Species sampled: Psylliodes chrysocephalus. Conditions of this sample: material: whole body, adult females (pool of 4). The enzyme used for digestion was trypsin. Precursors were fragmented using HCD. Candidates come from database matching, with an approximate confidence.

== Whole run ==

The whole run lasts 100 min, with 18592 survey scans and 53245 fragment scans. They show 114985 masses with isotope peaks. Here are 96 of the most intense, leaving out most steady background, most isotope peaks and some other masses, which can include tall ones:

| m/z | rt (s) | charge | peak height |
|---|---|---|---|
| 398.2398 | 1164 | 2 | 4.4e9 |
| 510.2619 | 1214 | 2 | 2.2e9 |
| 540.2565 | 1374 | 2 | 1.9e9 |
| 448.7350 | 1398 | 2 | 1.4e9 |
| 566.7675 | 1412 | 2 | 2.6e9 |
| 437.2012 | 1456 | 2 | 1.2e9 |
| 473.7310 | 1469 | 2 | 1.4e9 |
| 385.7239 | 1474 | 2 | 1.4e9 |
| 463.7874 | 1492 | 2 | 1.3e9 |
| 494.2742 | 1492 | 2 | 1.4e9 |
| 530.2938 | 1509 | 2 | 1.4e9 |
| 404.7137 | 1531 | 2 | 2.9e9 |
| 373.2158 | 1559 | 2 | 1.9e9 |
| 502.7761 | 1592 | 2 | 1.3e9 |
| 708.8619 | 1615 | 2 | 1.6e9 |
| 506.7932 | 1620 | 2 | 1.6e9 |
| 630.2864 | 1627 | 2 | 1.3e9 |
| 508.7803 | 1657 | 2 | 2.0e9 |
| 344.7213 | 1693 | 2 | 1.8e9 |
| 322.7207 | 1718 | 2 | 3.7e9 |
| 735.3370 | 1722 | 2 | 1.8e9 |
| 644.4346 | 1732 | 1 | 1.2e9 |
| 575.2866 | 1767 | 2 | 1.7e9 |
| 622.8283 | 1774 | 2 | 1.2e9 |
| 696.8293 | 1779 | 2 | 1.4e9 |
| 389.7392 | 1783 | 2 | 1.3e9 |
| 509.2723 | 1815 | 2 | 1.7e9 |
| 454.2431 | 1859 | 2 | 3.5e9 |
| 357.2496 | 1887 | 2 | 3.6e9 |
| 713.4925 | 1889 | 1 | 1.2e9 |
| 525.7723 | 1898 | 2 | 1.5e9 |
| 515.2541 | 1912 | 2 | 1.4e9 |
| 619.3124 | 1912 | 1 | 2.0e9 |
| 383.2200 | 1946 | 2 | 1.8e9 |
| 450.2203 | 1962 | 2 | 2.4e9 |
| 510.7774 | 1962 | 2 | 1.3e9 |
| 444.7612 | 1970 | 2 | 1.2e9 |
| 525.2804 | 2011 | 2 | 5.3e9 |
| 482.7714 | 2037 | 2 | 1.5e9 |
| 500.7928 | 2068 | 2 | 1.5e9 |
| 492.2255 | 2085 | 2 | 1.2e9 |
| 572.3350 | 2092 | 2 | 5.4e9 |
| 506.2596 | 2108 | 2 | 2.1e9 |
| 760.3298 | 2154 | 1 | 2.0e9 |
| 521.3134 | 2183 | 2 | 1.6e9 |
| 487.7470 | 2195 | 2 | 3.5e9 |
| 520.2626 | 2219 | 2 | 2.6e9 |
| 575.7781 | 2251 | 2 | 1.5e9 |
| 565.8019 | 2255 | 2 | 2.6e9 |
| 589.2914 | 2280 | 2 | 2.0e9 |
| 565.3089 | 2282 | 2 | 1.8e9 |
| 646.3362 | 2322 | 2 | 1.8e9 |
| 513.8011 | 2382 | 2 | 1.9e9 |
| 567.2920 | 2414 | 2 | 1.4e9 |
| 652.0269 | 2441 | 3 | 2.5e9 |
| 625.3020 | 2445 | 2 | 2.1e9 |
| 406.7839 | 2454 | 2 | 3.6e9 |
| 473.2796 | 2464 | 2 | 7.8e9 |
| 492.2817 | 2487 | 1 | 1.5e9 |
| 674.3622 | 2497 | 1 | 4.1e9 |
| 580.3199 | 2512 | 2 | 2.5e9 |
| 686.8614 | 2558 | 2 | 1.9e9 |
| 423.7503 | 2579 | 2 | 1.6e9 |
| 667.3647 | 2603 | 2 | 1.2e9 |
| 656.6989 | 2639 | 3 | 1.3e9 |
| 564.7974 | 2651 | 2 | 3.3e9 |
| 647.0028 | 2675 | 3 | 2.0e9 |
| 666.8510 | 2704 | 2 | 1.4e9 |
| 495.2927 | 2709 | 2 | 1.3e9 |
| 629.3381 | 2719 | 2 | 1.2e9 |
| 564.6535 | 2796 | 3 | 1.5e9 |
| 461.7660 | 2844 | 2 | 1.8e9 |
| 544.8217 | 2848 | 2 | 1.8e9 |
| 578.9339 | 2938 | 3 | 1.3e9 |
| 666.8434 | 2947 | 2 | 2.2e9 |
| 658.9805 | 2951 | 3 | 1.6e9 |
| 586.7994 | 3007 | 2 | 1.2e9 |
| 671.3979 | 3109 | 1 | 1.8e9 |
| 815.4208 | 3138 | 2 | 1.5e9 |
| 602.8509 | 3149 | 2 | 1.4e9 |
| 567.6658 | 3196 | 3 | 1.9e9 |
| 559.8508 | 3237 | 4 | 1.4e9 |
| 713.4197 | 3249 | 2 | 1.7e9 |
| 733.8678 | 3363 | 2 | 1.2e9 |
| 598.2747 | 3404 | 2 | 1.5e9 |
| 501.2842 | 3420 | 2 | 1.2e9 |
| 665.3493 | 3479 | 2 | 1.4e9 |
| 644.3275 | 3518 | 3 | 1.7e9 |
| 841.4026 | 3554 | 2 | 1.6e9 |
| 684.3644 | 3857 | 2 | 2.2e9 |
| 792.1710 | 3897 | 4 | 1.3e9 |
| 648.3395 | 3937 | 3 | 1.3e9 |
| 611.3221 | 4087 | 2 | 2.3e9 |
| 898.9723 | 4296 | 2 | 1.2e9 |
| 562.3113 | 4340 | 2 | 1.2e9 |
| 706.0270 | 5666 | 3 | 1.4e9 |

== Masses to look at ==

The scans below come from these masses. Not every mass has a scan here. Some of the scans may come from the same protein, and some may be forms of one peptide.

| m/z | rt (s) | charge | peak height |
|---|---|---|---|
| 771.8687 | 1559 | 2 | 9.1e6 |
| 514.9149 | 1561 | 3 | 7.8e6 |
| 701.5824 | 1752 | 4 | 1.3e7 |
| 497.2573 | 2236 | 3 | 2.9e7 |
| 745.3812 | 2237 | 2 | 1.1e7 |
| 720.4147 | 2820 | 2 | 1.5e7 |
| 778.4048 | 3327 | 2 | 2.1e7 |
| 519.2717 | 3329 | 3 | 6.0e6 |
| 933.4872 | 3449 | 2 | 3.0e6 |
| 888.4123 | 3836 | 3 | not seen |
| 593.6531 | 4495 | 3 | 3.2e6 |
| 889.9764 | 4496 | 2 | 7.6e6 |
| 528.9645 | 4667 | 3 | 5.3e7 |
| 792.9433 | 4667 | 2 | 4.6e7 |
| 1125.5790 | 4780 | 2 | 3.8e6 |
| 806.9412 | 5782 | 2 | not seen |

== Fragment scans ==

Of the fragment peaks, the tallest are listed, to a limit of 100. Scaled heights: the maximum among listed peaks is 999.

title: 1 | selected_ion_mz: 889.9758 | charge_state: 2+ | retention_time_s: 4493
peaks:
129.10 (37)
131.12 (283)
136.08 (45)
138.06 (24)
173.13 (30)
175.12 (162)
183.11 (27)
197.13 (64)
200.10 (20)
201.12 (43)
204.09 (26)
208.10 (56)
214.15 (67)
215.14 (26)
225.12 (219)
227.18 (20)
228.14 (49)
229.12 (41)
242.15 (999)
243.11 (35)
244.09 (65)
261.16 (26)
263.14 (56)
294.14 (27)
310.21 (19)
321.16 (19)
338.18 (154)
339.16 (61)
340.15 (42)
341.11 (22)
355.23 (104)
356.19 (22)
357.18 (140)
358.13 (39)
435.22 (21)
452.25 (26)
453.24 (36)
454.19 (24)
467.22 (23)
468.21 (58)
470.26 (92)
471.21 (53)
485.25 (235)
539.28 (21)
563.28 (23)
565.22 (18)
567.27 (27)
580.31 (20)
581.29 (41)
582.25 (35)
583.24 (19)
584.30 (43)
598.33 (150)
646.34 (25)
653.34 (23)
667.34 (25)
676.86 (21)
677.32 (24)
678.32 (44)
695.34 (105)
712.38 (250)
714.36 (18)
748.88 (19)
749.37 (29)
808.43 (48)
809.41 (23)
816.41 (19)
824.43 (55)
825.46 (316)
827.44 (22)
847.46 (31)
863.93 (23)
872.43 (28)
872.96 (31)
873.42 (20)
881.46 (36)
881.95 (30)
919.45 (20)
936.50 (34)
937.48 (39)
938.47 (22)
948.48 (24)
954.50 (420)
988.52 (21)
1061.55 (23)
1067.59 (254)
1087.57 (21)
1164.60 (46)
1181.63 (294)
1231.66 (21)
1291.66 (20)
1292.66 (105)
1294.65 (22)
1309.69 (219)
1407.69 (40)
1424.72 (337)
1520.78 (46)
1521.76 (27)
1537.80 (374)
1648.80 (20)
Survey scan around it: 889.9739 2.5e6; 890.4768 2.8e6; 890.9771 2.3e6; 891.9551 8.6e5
Best hit: LQLDQNLELNLFYR
Posterior probability: 99%
Interpreted peaks: 242.15 is b2 | 1537.80 is y12 | 1424.72 is y11 | 712.38 is y5 | 485.25 is y3 | 1309.69 is y10 | 225.12 is b2-NH3 | 175.12 is y1 | 338.18 is y2 | 598.33 is y4 | 357.18 is int(QLD) | 695.34 is b6-NH3 | 1292.66 is y10-NH3 | 355.23 is b3 | 470.26 is b4 | 214.15 is a2 | 244.09 is int(DQ) | 824.43 is y13-H2O++ | 228.14 is int(NL) | 1520.78 is y12-NH3 | 136.08 is imm. Y | 201.12 is int(LD-CO) | 229.12 is int(LD) | 581.29 is b5-NH3 | 1407.69 is y11-NH3 | 453.24 is b4-NH3 | 881.46 is parent-NH3++ | 452.25 is b4-H2O | 646.34 is y10-H2O++ | 356.19 is int(QNL) | 580.31 is b5-H2O | 321.16 is y2-NH3

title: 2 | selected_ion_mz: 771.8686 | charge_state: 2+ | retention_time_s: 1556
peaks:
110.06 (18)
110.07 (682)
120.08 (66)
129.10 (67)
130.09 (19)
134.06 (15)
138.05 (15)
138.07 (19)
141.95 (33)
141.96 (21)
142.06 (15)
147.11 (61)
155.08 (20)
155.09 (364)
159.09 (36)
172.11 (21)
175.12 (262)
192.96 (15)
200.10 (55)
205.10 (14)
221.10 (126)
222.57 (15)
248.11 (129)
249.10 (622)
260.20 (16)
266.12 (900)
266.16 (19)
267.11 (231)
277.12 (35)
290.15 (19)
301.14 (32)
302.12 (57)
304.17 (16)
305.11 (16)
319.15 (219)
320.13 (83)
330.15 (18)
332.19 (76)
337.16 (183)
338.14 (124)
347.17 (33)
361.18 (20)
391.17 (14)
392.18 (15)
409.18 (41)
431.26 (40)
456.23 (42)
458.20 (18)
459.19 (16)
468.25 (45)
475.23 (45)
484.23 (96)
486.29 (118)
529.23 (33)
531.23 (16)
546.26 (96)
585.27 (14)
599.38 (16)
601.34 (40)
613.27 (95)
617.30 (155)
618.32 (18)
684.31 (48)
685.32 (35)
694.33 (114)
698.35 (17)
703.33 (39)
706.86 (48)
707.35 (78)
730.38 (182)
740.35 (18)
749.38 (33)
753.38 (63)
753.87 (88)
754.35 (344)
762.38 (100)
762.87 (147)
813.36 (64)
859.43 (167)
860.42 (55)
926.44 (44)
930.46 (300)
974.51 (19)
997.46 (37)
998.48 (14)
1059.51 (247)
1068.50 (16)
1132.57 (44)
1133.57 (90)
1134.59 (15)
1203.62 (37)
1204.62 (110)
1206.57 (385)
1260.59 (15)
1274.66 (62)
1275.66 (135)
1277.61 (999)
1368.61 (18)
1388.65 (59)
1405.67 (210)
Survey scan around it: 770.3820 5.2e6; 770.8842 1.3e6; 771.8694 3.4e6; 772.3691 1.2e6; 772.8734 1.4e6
Best hit: HQAFEAELAANADR
Posterior probability: 99%
Interpreted peaks: 1277.61 is y12 | 266.12 is b2 | 110.07 is imm. H | 249.10 is b2-NH3 | 1206.57 is y11 | 930.46 is y9 | 175.12 is y1 | 1059.51 is y10 | 319.15 is b3-H2O | 1405.67 is y13 | 337.16 is b3 | 730.38 is y7 | 859.43 is y8 | 617.30 is y6 | 762.87 is parent-H2O++ | 248.11 is b2-H2O | 694.33 is y13-H2O++ | 546.26 is y5 | 484.23 is b4 | 613.27 is b5 | 320.13 is b3-NH3 | 120.08 is imm. F | 813.36 is b7 | 1388.65 is y13-NH3 | 200.10 is int(QA) | 684.31 is b6 | 475.23 is y4 | 926.44 is b8 | 456.23 is a4 | 703.33 is y13++ | 997.46 is b9 | 277.12 is int(FE) | 529.23 is y5-NH3 | 347.17 is int(QAF) | 172.11 is int(QA-CO) | 361.18 is y3 | 290.15 is y2 | 1368.61 is b13 | 458.20 is y4-NH3 | 1068.50 is b10 | 1260.59 is y12-NH3

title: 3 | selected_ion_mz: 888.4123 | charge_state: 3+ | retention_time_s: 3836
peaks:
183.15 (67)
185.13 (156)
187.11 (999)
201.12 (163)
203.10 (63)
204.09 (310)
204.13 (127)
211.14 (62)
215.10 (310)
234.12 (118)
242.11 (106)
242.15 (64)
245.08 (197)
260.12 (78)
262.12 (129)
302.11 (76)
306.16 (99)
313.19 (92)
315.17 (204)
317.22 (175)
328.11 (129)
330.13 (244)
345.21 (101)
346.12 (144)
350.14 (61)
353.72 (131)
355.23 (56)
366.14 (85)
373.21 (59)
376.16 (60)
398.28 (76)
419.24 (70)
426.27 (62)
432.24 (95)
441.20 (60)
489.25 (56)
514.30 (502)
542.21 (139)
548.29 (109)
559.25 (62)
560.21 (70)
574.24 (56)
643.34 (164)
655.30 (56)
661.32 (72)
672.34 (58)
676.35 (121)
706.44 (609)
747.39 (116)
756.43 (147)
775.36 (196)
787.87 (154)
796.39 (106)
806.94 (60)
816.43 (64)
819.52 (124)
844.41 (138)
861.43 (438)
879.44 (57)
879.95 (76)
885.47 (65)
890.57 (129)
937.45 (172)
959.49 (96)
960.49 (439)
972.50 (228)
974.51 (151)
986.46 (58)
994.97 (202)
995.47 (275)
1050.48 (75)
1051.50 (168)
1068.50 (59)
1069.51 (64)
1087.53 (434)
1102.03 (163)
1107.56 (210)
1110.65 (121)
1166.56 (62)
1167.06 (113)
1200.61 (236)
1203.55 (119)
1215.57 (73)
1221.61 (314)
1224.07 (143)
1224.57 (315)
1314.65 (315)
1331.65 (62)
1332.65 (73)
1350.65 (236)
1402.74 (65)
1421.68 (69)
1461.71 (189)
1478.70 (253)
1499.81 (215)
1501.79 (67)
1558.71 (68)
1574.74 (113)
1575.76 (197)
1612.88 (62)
Best hit: DVDETIDWINEKDEALNNDDLGK selected as M+2
Posterior probability: 99%
Interpreted peaks: 187.11 is a2 | 960.49 is y9 M+1 | 1224.57 is y21++ M+1 | 215.10 is b2 | 995.47 is y17++ M+1 | 330.13 is b3 | 994.97 is y17++ | 1575.76 is y14 M+1 | 775.36 is y7 | 317.22 is y3 | 937.45 is y16++ | 1051.50 is y18++ | 1102.03 is y19++ | 787.87 is y14++ | 346.12 is int(DET) | 1224.07 is y21++ | 542.21 is b5-H2O | 844.41 is y15++ | 328.11 is int(DET-H2O) | 204.13 is y2 | 1203.55 is y11 | 1574.74 is y14 | 1167.06 is y20++ M+1 | 959.49 is y9 | 432.24 is y4 | 1215.57 is y21-NH3++ | 1332.65 is y12 M+1 | 661.32 is y6 | 1331.65 is y12 | 1166.56 is y20++ | 986.46 is y17-NH3++ | 655.30 is b6-H2O

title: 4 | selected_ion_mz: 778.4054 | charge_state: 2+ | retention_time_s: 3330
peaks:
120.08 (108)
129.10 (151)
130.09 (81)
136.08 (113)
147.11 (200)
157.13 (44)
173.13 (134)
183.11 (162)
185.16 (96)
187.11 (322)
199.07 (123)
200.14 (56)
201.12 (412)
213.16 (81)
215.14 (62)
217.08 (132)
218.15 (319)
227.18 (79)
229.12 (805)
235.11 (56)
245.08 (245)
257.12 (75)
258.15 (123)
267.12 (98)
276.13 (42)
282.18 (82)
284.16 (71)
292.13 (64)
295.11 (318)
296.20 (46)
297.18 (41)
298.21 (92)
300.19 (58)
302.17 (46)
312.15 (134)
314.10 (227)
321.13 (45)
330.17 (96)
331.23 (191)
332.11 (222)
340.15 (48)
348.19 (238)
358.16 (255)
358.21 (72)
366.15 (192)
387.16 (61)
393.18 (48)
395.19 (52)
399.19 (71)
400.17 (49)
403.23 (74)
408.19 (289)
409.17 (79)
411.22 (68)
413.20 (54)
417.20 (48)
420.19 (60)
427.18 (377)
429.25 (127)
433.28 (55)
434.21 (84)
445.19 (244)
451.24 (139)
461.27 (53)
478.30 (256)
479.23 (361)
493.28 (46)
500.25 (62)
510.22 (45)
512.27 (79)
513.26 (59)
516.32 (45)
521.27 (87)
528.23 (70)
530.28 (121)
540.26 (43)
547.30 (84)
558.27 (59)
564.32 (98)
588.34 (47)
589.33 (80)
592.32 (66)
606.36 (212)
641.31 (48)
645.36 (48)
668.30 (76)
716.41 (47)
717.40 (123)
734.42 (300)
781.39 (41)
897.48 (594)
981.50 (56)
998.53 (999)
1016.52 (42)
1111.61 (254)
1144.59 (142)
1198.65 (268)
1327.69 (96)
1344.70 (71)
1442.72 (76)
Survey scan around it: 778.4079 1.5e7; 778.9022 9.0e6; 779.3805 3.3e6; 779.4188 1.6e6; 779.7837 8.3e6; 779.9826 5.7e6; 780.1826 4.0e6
Best hit: LDESLTYQQFLAK
Posterior probability: 99%
Interpreted peaks: 998.53 is y8 | 229.12 is b2 | 897.48 is y7 | 201.12 is a2 | 427.18 is b4-H2O | 218.15 is y2 | 734.42 is y6 | 1198.65 is y10 | 478.30 is y4 | 358.16 is b3 | 1111.61 is y9 | 245.08 is int(DE) | 445.19 is b4 | 314.10 is int(DES-H2O) | 332.11 is int(DES) | 606.36 is y5 | 147.11 is y1 | 331.23 is y3 | 129.10 is y1-H2O | 217.08 is int(ES) | 199.07 is int(ES-H2O) | 717.40 is y6-NH3 | 136.08 is imm. Y | 120.08 is imm. F | 1327.69 is y11 | 330.17 is a3 | 130.09 is y1-NH3 | 589.33 is y5-NH3 | 1442.72 is y12 | 257.12 is int(QQ) | 284.16 is int(SLT-H2O) | 292.13 is int(YQ) | 215.14 is int(LT) | 420.19 is int(YQQ) | 981.50 is y8-NH3 | 200.14 is y2-H2O | 461.27 is y4-NH3 | 641.31 is b6-H2O | 417.20 is a4 | 340.15 is b3-H2O | 393.18 is int(TYQ) | 302.17 is int(SLT) | 540.26 is b5-H2O | 276.13 is int(QF)

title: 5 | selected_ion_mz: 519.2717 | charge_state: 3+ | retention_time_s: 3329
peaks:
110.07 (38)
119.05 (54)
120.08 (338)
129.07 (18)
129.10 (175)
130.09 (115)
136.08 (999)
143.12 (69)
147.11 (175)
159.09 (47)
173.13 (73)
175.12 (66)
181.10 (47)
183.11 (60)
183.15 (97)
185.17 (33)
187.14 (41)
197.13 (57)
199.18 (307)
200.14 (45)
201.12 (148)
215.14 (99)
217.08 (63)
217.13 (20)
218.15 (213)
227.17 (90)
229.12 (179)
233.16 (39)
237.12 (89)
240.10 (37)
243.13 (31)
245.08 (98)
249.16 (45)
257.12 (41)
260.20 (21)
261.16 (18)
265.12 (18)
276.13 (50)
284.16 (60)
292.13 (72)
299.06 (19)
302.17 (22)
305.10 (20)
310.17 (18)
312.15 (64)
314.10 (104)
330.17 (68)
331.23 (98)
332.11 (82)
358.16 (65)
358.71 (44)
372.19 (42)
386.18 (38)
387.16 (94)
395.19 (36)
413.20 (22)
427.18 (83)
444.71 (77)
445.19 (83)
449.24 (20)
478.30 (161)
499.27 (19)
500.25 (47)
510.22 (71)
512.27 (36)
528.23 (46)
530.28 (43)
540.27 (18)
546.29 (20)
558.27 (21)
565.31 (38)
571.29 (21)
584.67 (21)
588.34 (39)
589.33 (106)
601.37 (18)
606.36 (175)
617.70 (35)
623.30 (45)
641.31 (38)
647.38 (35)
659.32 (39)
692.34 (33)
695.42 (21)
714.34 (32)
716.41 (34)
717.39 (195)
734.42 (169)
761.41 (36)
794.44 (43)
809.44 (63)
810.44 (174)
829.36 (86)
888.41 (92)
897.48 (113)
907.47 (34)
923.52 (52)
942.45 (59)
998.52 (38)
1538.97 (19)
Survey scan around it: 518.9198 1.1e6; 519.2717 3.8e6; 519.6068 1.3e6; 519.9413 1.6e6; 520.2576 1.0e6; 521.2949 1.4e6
Same neutral mass as scan 4, in a different charge state and at about the same time. Recurring here: scan 4's y1, y2, y3, y4, y5, y6, y7 and y8.
Best hit: LDESLTYQQFLAK
Posterior probability: 99%
Interpreted peaks: 136.08 is imm. Y | 120.08 is imm. F | 218.15 is y2 | 717.39 is y6-NH3 | 229.12 is b2 | 606.36 is y5 | 129.10 is y1-H2O | 147.11 is y1 | 734.42 is y6 | 478.30 is y4 | 201.12 is a2 | 130.09 is y1-NH3 | 897.48 is y7 | 589.33 is y5-NH3 | 314.10 is int(DES-H2O) | 215.14 is int(LT) | 245.08 is int(DE) | 331.23 is y3 | 237.12 is int(TY-CO) | 427.18 is b4-H2O | 445.19 is b4 | 332.11 is int(DES) | 292.13 is int(YQ) | 330.17 is a3 | 358.16 is b3 | 217.08 is int(ES) | 284.16 is int(SLT-H2O) | 197.13 is int(LT-H2O) | 276.13 is int(QF) | 200.14 is y2-H2O | 530.28 is a5 | 187.14 is int(LT-CO) | 257.12 is int(QQ) | 233.16 is int(FL-CO) | 659.32 is b6 | 998.52 is y8 | 641.31 is b6-H2O | 302.17 is int(SLT) | 558.27 is b5 | 449.24 is y7++ | 261.16 is int(FL) | 265.12 is int(TY) | 540.27 is b5-H2O

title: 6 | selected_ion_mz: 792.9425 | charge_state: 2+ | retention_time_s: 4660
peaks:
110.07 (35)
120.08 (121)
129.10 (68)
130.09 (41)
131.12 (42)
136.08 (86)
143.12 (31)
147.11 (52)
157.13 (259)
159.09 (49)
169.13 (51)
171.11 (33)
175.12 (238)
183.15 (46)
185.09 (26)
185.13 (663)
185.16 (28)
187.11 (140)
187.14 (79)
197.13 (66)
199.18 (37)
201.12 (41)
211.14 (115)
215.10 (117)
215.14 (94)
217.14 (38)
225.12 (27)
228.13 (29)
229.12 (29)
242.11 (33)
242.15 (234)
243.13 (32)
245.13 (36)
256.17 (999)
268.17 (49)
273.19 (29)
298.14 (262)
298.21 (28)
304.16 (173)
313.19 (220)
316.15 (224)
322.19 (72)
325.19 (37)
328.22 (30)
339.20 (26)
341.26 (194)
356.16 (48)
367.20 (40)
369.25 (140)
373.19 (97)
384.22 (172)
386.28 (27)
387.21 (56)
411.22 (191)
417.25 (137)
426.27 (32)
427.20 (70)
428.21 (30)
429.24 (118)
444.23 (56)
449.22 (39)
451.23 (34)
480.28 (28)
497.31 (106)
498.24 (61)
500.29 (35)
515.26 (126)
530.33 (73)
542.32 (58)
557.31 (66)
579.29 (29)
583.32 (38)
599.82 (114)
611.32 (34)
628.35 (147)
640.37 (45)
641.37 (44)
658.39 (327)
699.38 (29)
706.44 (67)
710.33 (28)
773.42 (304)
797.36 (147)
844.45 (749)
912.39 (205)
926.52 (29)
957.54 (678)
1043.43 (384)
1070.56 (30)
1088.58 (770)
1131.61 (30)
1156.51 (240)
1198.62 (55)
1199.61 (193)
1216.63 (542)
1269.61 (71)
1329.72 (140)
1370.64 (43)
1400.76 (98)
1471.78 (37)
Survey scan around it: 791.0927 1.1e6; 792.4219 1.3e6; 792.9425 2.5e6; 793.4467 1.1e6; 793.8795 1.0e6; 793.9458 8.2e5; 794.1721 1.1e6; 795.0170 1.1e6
Best hit: IAALQMLADQLIER
Posterior probability: 99%
Interpreted peaks: 256.17 is b3 | 1088.58 is y9 | 844.45 is y7 | 957.54 is y8 | 185.13 is b2 | 1216.63 is y10 | 658.39 is y5 | 773.42 is y6 | 157.13 is a2 | 175.12 is y1 | 242.15 is int(LQ) | 313.19 is int(ALQ) | 341.26 is a4 | 1199.61 is y10-NH3 | 304.16 is y2 | 384.22 is int(AALQ) | 628.35 is b6 | 369.25 is b4 | 1329.72 is y11 | 417.25 is y3 | 599.82 is y10-H2O++ | 497.31 is b5 | 1400.76 is y12 | 373.19 is int(LQM) | 215.14 is int(IE-CO) | 530.33 is y4 | 444.23 is int(ALQM) | 1198.62 is y10-H2O | 640.37 is y5-H2O | 641.37 is y5-NH3 | 217.14 is int(ML-CO) | 245.13 is int(ML) | 611.32 is b6-NH3 | 243.13 is int(IE) | 1070.56 is y9-H2O | 480.28 is b5-NH3 | 225.12 is int(IE-H2O)
Apparently also in the isolation window: DVTLLMDSMQEFR (2+), giving 215.10 is b2 | 316.15 is b3 | 322.19 is y2 | 429.24 is b4 | 451.23 is y3 | 542.32 is b5 | 579.29 is y4 | 710.33 is y5 | 797.36 is y6 | 912.39 is y7 | 1043.43 is y8 | 1156.51 is y9 | 1370.64 is y11

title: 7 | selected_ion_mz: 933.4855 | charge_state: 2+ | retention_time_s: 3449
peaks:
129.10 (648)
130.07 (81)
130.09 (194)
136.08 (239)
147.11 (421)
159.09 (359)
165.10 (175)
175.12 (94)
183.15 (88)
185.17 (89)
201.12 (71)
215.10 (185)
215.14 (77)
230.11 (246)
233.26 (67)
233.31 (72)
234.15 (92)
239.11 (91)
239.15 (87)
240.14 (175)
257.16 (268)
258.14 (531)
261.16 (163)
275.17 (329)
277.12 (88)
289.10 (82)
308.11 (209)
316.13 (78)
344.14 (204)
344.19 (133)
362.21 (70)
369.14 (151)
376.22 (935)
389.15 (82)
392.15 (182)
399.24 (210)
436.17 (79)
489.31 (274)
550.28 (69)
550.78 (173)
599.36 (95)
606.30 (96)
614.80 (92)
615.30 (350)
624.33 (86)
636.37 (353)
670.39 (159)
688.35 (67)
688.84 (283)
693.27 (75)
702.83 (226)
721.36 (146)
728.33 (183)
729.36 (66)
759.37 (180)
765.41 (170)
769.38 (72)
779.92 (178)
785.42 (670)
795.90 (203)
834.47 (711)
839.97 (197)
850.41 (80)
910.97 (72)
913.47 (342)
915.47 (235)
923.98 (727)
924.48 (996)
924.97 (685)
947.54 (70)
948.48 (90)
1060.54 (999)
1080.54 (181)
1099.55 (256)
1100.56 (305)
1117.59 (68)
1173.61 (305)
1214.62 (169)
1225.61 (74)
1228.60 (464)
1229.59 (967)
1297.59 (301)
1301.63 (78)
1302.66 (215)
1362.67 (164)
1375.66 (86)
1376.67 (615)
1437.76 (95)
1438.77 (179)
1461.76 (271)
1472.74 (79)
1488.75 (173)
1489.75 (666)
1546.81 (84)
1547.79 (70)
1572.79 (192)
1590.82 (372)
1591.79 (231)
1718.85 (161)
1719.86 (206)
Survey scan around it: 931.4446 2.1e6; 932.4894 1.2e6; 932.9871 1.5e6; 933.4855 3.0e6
Best hit: RLESIADQWEFLTQK selected as M+2
Posterior probability: 99%
Interpreted peaks: 1229.59 is b10 M+1 | 376.22 is y3 | 785.42 is b7 | 1489.75 is b12 M+1 | 129.10 is y1-H2O | 1376.67 is b11 M+1 | 258.14 is y2-NH3 | 1228.60 is b10 | 147.11 is y1 | 159.09 is imm. W | 636.37 is y5 | 615.30 is b10++ M+1 | 913.47 is b8 | 275.17 is y2 | 1100.56 is b9 M+1 | 489.31 is y4 | 257.16 is y2-H2O | 1099.55 is b9 | 399.24 is b3 | 130.09 is y1-NH3 | 1572.79 is b13-NH3 | 550.78 is b9++ M+1 | 1488.75 is b12 | 765.41 is y6 | 670.39 is b6 | 599.36 is b5 | 614.80 is b10++ | 1375.66 is b11 | 362.21 is int(FLT) | 550.28 is b9++

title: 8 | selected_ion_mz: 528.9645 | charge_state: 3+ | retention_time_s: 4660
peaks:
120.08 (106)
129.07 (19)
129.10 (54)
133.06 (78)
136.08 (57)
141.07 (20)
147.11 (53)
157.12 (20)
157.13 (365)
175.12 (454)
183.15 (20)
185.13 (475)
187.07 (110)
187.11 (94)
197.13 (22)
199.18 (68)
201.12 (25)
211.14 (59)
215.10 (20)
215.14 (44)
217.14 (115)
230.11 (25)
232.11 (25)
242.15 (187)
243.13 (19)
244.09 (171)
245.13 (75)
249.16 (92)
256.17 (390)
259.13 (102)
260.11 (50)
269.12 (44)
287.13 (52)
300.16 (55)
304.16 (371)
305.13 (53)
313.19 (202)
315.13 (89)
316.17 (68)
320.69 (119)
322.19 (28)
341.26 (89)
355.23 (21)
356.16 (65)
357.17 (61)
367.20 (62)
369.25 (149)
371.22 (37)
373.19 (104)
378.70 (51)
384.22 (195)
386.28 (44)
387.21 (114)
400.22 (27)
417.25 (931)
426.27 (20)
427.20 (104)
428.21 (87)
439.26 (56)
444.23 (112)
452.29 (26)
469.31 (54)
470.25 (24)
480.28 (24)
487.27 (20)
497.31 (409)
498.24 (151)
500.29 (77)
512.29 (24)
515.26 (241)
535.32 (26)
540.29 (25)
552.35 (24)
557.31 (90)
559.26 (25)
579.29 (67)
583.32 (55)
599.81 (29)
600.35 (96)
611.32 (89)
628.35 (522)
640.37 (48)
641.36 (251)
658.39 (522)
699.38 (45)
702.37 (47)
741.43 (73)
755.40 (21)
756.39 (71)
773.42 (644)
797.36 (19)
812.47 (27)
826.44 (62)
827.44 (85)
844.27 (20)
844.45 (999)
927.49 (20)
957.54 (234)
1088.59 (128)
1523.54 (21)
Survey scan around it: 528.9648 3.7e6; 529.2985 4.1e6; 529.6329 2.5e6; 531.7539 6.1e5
The same neutral mass as scan 6, in a different charge state and at about the same time. Recurring here: scan 6's y1, y2, y3, y5, y6, y7, y8 and y9.
Best hit: IAALQMLADQLIER
Posterior probability: 99%
Interpreted peaks: 844.45 is y7 | 417.25 is y3 | 773.42 is y6 | 628.35 is b6 | 658.39 is y5 | 185.13 is b2 | 175.12 is y1 | 497.31 is b5 | 256.17 is b3 | 304.16 is y2 | 157.13 is a2 | 641.36 is y5-NH3 | 957.54 is y8 | 313.19 is int(ALQ) | 384.22 is int(AALQ) | 242.15 is int(LQ) | 244.09 is int(DQ) | 369.25 is b4 | 1088.59 is y9 | 320.69 is y5-H2O++ | 217.14 is int(ML-CO) | 444.23 is int(ALQM) | 187.07 is int(AD) | 373.19 is int(LQM) | 600.35 is a6 | 315.13 is int(ADQ) | 341.26 is a4 | 611.32 is b6-NH3 | 245.13 is int(ML) | 741.43 is b7 | 756.39 is y6-NH3 | 316.17 is int(MLA) | 826.44 is y7-H2O | 300.16 is int(LAD) | 469.31 is a5 | 287.13 is y2-NH3 | 378.70 is y6-NH3++ | 260.11 is int(QM) | 640.37 is y5-H2O | 215.14 is int(IE-CO) | 599.81 is y10-H2O++ | 400.22 is y3-NH3 | 812.47 is b8 | 232.11 is int(QM-CO) | 480.28 is b5-NH3 | 355.23 is int(QLI) | 755.40 is y6-H2O | 927.49 is b9 | 243.13 is int(IE)

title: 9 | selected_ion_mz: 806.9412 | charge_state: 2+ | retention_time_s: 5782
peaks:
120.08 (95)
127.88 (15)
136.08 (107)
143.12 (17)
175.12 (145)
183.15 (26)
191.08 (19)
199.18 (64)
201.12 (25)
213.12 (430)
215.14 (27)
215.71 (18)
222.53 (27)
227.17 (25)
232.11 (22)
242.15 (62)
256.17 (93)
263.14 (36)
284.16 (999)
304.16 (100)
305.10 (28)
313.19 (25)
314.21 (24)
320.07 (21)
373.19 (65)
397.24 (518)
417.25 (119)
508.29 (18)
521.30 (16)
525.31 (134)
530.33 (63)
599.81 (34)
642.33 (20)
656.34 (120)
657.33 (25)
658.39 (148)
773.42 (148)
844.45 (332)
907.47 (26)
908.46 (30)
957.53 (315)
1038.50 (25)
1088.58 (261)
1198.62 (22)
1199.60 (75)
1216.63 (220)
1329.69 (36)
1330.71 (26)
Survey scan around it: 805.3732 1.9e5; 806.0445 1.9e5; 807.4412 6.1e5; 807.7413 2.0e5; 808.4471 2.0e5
Compared with scan 8, this peptide measures about 28.00 Da heavier. Recurring here: scan 8's y1, y2, y3, y5, y6, y7, y8 and y9. Moved by the same mass: scan 8's b2 to 213.12, b3 to 284.16, b4 to 397.24, b5 to 525.31, b6 to 656.34.
Best hit: (fo)-IAALQMLADQLIER
Posterior probability: 90%
Interpreted peaks: 284.16 is b3 | 397.24 is b4 | 213.12 is b2 | 844.45 is y7 | 957.53 is y8 | 1088.58 is y9 | 1216.63 is y10 | 658.39 is y5 | 773.42 is y6 | 175.12 is y1 | 525.31 is b5 | 656.34 is b6 | 417.25 is y3 | 304.16 is y2 | 256.17 is a3 | 1199.60 is y10-NH3 | 373.19 is int(LQM) | 199.18 is int(LI-CO) | 530.33 is y4 | 242.15 is int(LQ) | 599.81 is y10-H2O++ | 227.17 is int(LI) | 313.19 is int(ALQ) | 1198.62 is y10-H2O

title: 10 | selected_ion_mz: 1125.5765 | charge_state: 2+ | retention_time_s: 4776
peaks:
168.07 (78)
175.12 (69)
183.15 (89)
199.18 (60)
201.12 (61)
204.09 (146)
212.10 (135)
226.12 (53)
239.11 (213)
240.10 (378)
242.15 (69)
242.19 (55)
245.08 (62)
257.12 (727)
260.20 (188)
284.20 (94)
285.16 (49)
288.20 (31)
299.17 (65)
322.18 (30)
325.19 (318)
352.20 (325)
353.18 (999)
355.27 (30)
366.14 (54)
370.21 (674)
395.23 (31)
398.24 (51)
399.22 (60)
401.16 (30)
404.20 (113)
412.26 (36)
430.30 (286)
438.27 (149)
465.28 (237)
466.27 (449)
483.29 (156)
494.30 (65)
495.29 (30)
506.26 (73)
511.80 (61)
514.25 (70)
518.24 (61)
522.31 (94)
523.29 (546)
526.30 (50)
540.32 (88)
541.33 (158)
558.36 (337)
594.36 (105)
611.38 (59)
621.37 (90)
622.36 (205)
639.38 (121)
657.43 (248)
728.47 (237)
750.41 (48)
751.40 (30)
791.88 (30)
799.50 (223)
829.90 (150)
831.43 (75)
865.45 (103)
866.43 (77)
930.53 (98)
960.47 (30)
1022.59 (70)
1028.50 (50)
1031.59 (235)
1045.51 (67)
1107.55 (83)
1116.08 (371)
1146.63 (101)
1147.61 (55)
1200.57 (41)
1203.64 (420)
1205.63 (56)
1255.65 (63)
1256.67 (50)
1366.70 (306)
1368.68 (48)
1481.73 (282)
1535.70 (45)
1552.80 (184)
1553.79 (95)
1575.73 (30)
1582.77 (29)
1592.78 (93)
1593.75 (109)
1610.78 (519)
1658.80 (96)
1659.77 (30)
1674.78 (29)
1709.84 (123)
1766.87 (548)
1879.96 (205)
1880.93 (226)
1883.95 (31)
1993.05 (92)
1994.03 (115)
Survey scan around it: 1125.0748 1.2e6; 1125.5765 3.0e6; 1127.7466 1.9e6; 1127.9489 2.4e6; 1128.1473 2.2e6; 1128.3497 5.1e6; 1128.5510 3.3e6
Best hit: QQLLGVEDYGDTMAAVQGLLK selected as M+1
Posterior probability: 99%
Interpreted peaks: 353.18 is b3-NH3 | 257.12 is b2 | 370.21 is b3 | 1766.87 is y17 | 523.29 is b5-NH3 | 1610.78 is y15 | 466.27 is b4-NH3 | 1203.64 is y12 | 240.10 is b2-NH3 | 1116.08 is parent-H2O++ | 558.36 is y5 | 352.20 is b3-H2O | 1366.70 is y13 | 430.30 is y4 | 1481.73 is y14 | 657.43 is y6 | 728.47 is y7 | 465.28 is b4-H2O | 1031.59 is y10 | 799.50 is y8 | 239.11 is b2-H2O | 622.36 is b6-NH3 | 1879.96 is y18 | 260.20 is y2 | 541.33 is y5-NH3 | 483.29 is b4 | 1709.84 is y16 | 639.38 is b6 | 1593.75 is y15-NH3 | 865.45 is b8-H2O | 1146.63 is y11 | 522.31 is b5-H2O | 284.20 is int(LLG) | 1592.78 is y15-H2O | 621.37 is b6-H2O | 540.32 is b5 | 866.43 is b8-NH3 | 242.15 is int(QL) | 299.17 is int(AVQ) | 245.08 is int(ED) | 399.22 is int(LGVE) | 611.38 is a6 | 242.19 is y2-H2O | 398.24 is int(VQGL) | 1028.50 is b9-H2O | 285.16 is int(VQG) | 750.41 is b7-H2O | 751.40 is b7-NH3 | 355.27 is y3-H2O | 401.16 is int(GVED) | 1674.78 is b16-NH3

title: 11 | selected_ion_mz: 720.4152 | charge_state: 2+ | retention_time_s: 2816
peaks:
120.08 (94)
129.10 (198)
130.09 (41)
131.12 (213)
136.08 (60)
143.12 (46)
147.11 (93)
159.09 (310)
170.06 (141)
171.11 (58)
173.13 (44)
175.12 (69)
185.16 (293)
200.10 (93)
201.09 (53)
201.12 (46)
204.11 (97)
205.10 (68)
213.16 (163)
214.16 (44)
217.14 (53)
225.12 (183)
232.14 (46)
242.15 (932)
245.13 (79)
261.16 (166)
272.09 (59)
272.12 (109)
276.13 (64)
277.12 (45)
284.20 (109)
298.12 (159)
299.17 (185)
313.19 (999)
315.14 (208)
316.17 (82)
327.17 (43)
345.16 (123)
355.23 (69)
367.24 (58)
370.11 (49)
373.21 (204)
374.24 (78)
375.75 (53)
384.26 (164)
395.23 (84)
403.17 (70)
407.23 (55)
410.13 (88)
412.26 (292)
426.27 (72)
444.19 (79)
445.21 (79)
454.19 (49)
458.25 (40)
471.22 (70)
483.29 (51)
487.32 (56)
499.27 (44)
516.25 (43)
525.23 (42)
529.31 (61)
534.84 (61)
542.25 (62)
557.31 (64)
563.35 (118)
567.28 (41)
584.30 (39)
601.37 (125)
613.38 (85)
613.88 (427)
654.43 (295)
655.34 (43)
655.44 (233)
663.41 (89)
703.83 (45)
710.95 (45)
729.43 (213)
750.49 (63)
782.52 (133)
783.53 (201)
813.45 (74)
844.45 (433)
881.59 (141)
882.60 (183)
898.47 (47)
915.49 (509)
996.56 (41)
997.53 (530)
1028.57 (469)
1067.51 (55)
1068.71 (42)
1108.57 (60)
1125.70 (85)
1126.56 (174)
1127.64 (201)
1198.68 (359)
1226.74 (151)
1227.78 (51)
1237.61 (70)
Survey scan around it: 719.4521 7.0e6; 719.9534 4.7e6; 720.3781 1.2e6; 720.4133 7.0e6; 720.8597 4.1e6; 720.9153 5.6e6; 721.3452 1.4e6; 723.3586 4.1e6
Best hit: IQAVLAN(deam)GANLINK
Posterior probability: 99%
Interpreted peaks: 313.19 is b3 | 242.15 is b2 | 915.49 is y9 | 1028.57 is y10 | 844.45 is y8 | 1198.68 is y12 | 412.26 is b4 | 729.43 is y7 | 1127.64 is y11 | 129.10 is y1-H2O | 299.17 is int(QAV) | 225.12 is b2-NH3 | 261.16 is y2 | 384.26 is a4 | 601.37 is y5 | 284.20 is int(AVL) | 147.11 is y1 | 395.23 is b4-NH3 | 374.24 is y3 | 355.23 is int(AVLA) | 487.32 is y4 | 898.47 is y9-NH3 | 130.09 is y1-NH3 | 458.25 is y9++

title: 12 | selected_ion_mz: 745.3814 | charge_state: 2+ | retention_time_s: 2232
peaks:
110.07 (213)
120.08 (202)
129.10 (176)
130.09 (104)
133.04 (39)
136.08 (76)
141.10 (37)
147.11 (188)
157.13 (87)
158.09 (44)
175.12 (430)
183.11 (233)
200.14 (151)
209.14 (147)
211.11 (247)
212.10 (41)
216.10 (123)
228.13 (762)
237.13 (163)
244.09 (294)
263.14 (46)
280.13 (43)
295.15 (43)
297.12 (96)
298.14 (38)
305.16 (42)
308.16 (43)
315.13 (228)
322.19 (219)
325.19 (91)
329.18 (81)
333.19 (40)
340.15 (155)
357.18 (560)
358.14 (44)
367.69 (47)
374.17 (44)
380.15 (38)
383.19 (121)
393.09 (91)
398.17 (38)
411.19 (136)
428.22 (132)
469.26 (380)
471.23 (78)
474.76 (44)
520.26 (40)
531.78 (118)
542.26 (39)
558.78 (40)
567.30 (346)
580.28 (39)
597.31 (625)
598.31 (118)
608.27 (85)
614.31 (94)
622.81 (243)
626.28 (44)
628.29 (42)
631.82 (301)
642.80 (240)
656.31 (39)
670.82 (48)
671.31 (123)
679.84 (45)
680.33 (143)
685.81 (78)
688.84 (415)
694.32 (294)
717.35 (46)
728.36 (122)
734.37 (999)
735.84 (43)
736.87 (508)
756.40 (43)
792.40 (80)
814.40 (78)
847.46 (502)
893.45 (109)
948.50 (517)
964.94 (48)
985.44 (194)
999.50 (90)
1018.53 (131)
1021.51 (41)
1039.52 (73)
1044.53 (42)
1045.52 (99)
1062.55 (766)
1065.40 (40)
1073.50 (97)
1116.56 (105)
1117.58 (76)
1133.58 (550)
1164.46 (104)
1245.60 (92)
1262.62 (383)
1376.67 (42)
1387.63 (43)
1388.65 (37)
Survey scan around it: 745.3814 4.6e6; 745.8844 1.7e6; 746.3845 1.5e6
Best hit: LNEANTLHQFFR
Posterior probability: 99%
Interpreted peaks: 734.37 is y5 | 1062.55 is y8 | 228.13 is b2 | 597.31 is y4 | 357.18 is b3 | 1133.58 is y9 | 948.50 is y7 | 736.87 is parent-NH3++ | 847.46 is y6 | 175.12 is y1 | 688.84 is y11++ | 1262.62 is y10 | 469.26 is y3 | 567.30 is y9++ | 631.82 is y10++ | 244.09 is int(NE) | 211.11 is b2-NH3 | 622.81 is y10-H2O++ | 315.13 is int(NEA) | 322.19 is y2 | 110.07 is imm. H | 120.08 is imm. F | 340.15 is b3-NH3 | 200.14 is a2 | 680.33 is y11-NH3++ | 411.19 is b4-NH3 | 428.22 is b4 | 216.10 is int(NT) | 531.78 is y8++ | 893.45 is b8 | 1116.56 is y9-NH3 | 1045.52 is y8-NH3 | 297.12 is int(NEA-H2O) | 1245.60 is y10-NH3 | 329.18 is a3 | 717.35 is y5-NH3 | 679.84 is y11-H2O++ | 158.09 is y1-NH3 | 474.76 is y7++ | 626.28 is b6-NH3 | 295.15 is int(FF) | 1044.53 is y8-H2O | 1376.67 is y11 | 305.16 is y2-NH3 | 1021.51 is b9 | 558.78 is y9-NH3++ | 542.26 is b5

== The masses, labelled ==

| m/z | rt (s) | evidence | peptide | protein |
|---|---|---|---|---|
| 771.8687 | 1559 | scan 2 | HQAFEAELAANADR | Spectrin alpha chain (A0A9P0G8J2) |
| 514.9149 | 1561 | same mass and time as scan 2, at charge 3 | HQAFEAELAANADR | Spectrin alpha chain (A0A9P0G8J2) |
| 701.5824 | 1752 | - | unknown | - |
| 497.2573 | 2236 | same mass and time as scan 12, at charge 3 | LNEANTLHQFFR | Spectrin alpha chain (A0A9P0G8J2) |
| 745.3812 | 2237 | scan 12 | LNEANTLHQFFR | Spectrin alpha chain (A0A9P0G8J2) |
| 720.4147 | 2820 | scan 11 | IQAVLAN(deam)GANLINK | Spectrin alpha chain (A0A9P0G8J2) |
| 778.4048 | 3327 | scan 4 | LDESLTYQQFLAK | Spectrin alpha chain (A0A9P0G8J2) |
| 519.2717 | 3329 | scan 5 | LDESLTYQQFLAK | Spectrin alpha chain (A0A9P0G8J2) |
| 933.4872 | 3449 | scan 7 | RLESIADQWEFLTQK selected as M+2 | Spectrin alpha chain (A0A9P0G8J2) |
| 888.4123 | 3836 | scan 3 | DVDETIDWINEKDEALNNDDLGK selected as M+2 | Spectrin alpha chain (A0A9P0G8J2) |
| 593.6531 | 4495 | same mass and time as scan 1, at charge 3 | LQLDQNLELNLFYR | Spectrin alpha chain (A0A9P0G8J2) |
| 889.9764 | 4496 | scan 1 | LQLDQNLELNLFYR | Spectrin alpha chain (A0A9P0G8J2) |
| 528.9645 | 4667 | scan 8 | IAALQMLADQLIER | Spectrin alpha chain (A0A9P0G8J2) |
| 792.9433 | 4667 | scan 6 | IAALQMLADQLIER | Spectrin alpha chain (A0A9P0G8J2) |
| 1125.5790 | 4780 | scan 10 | QQLLGVEDYGDTMAAVQGLLK selected as M+1 | Spectrin alpha chain (A0A9P0G8J2) |
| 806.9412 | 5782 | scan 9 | (fo)-IAALQMLADQLIER | Spectrin alpha chain (A0A9P0G8J2) |

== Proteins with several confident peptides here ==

- Scans 1, 2, 3, 4, 5, 6, 7, 8, 9, 10, 11 and 12: 9 peptides of Spectrin alpha chain (PSYICH_LOCUS6512, A0A9P0G8J2). These scans cover residues 1189-1211, 1387-1400, 1449-1462, 1540-1567, 1580-1594, 1708-1719, 1814-1826 and 1838-1858 of its 2415 residues.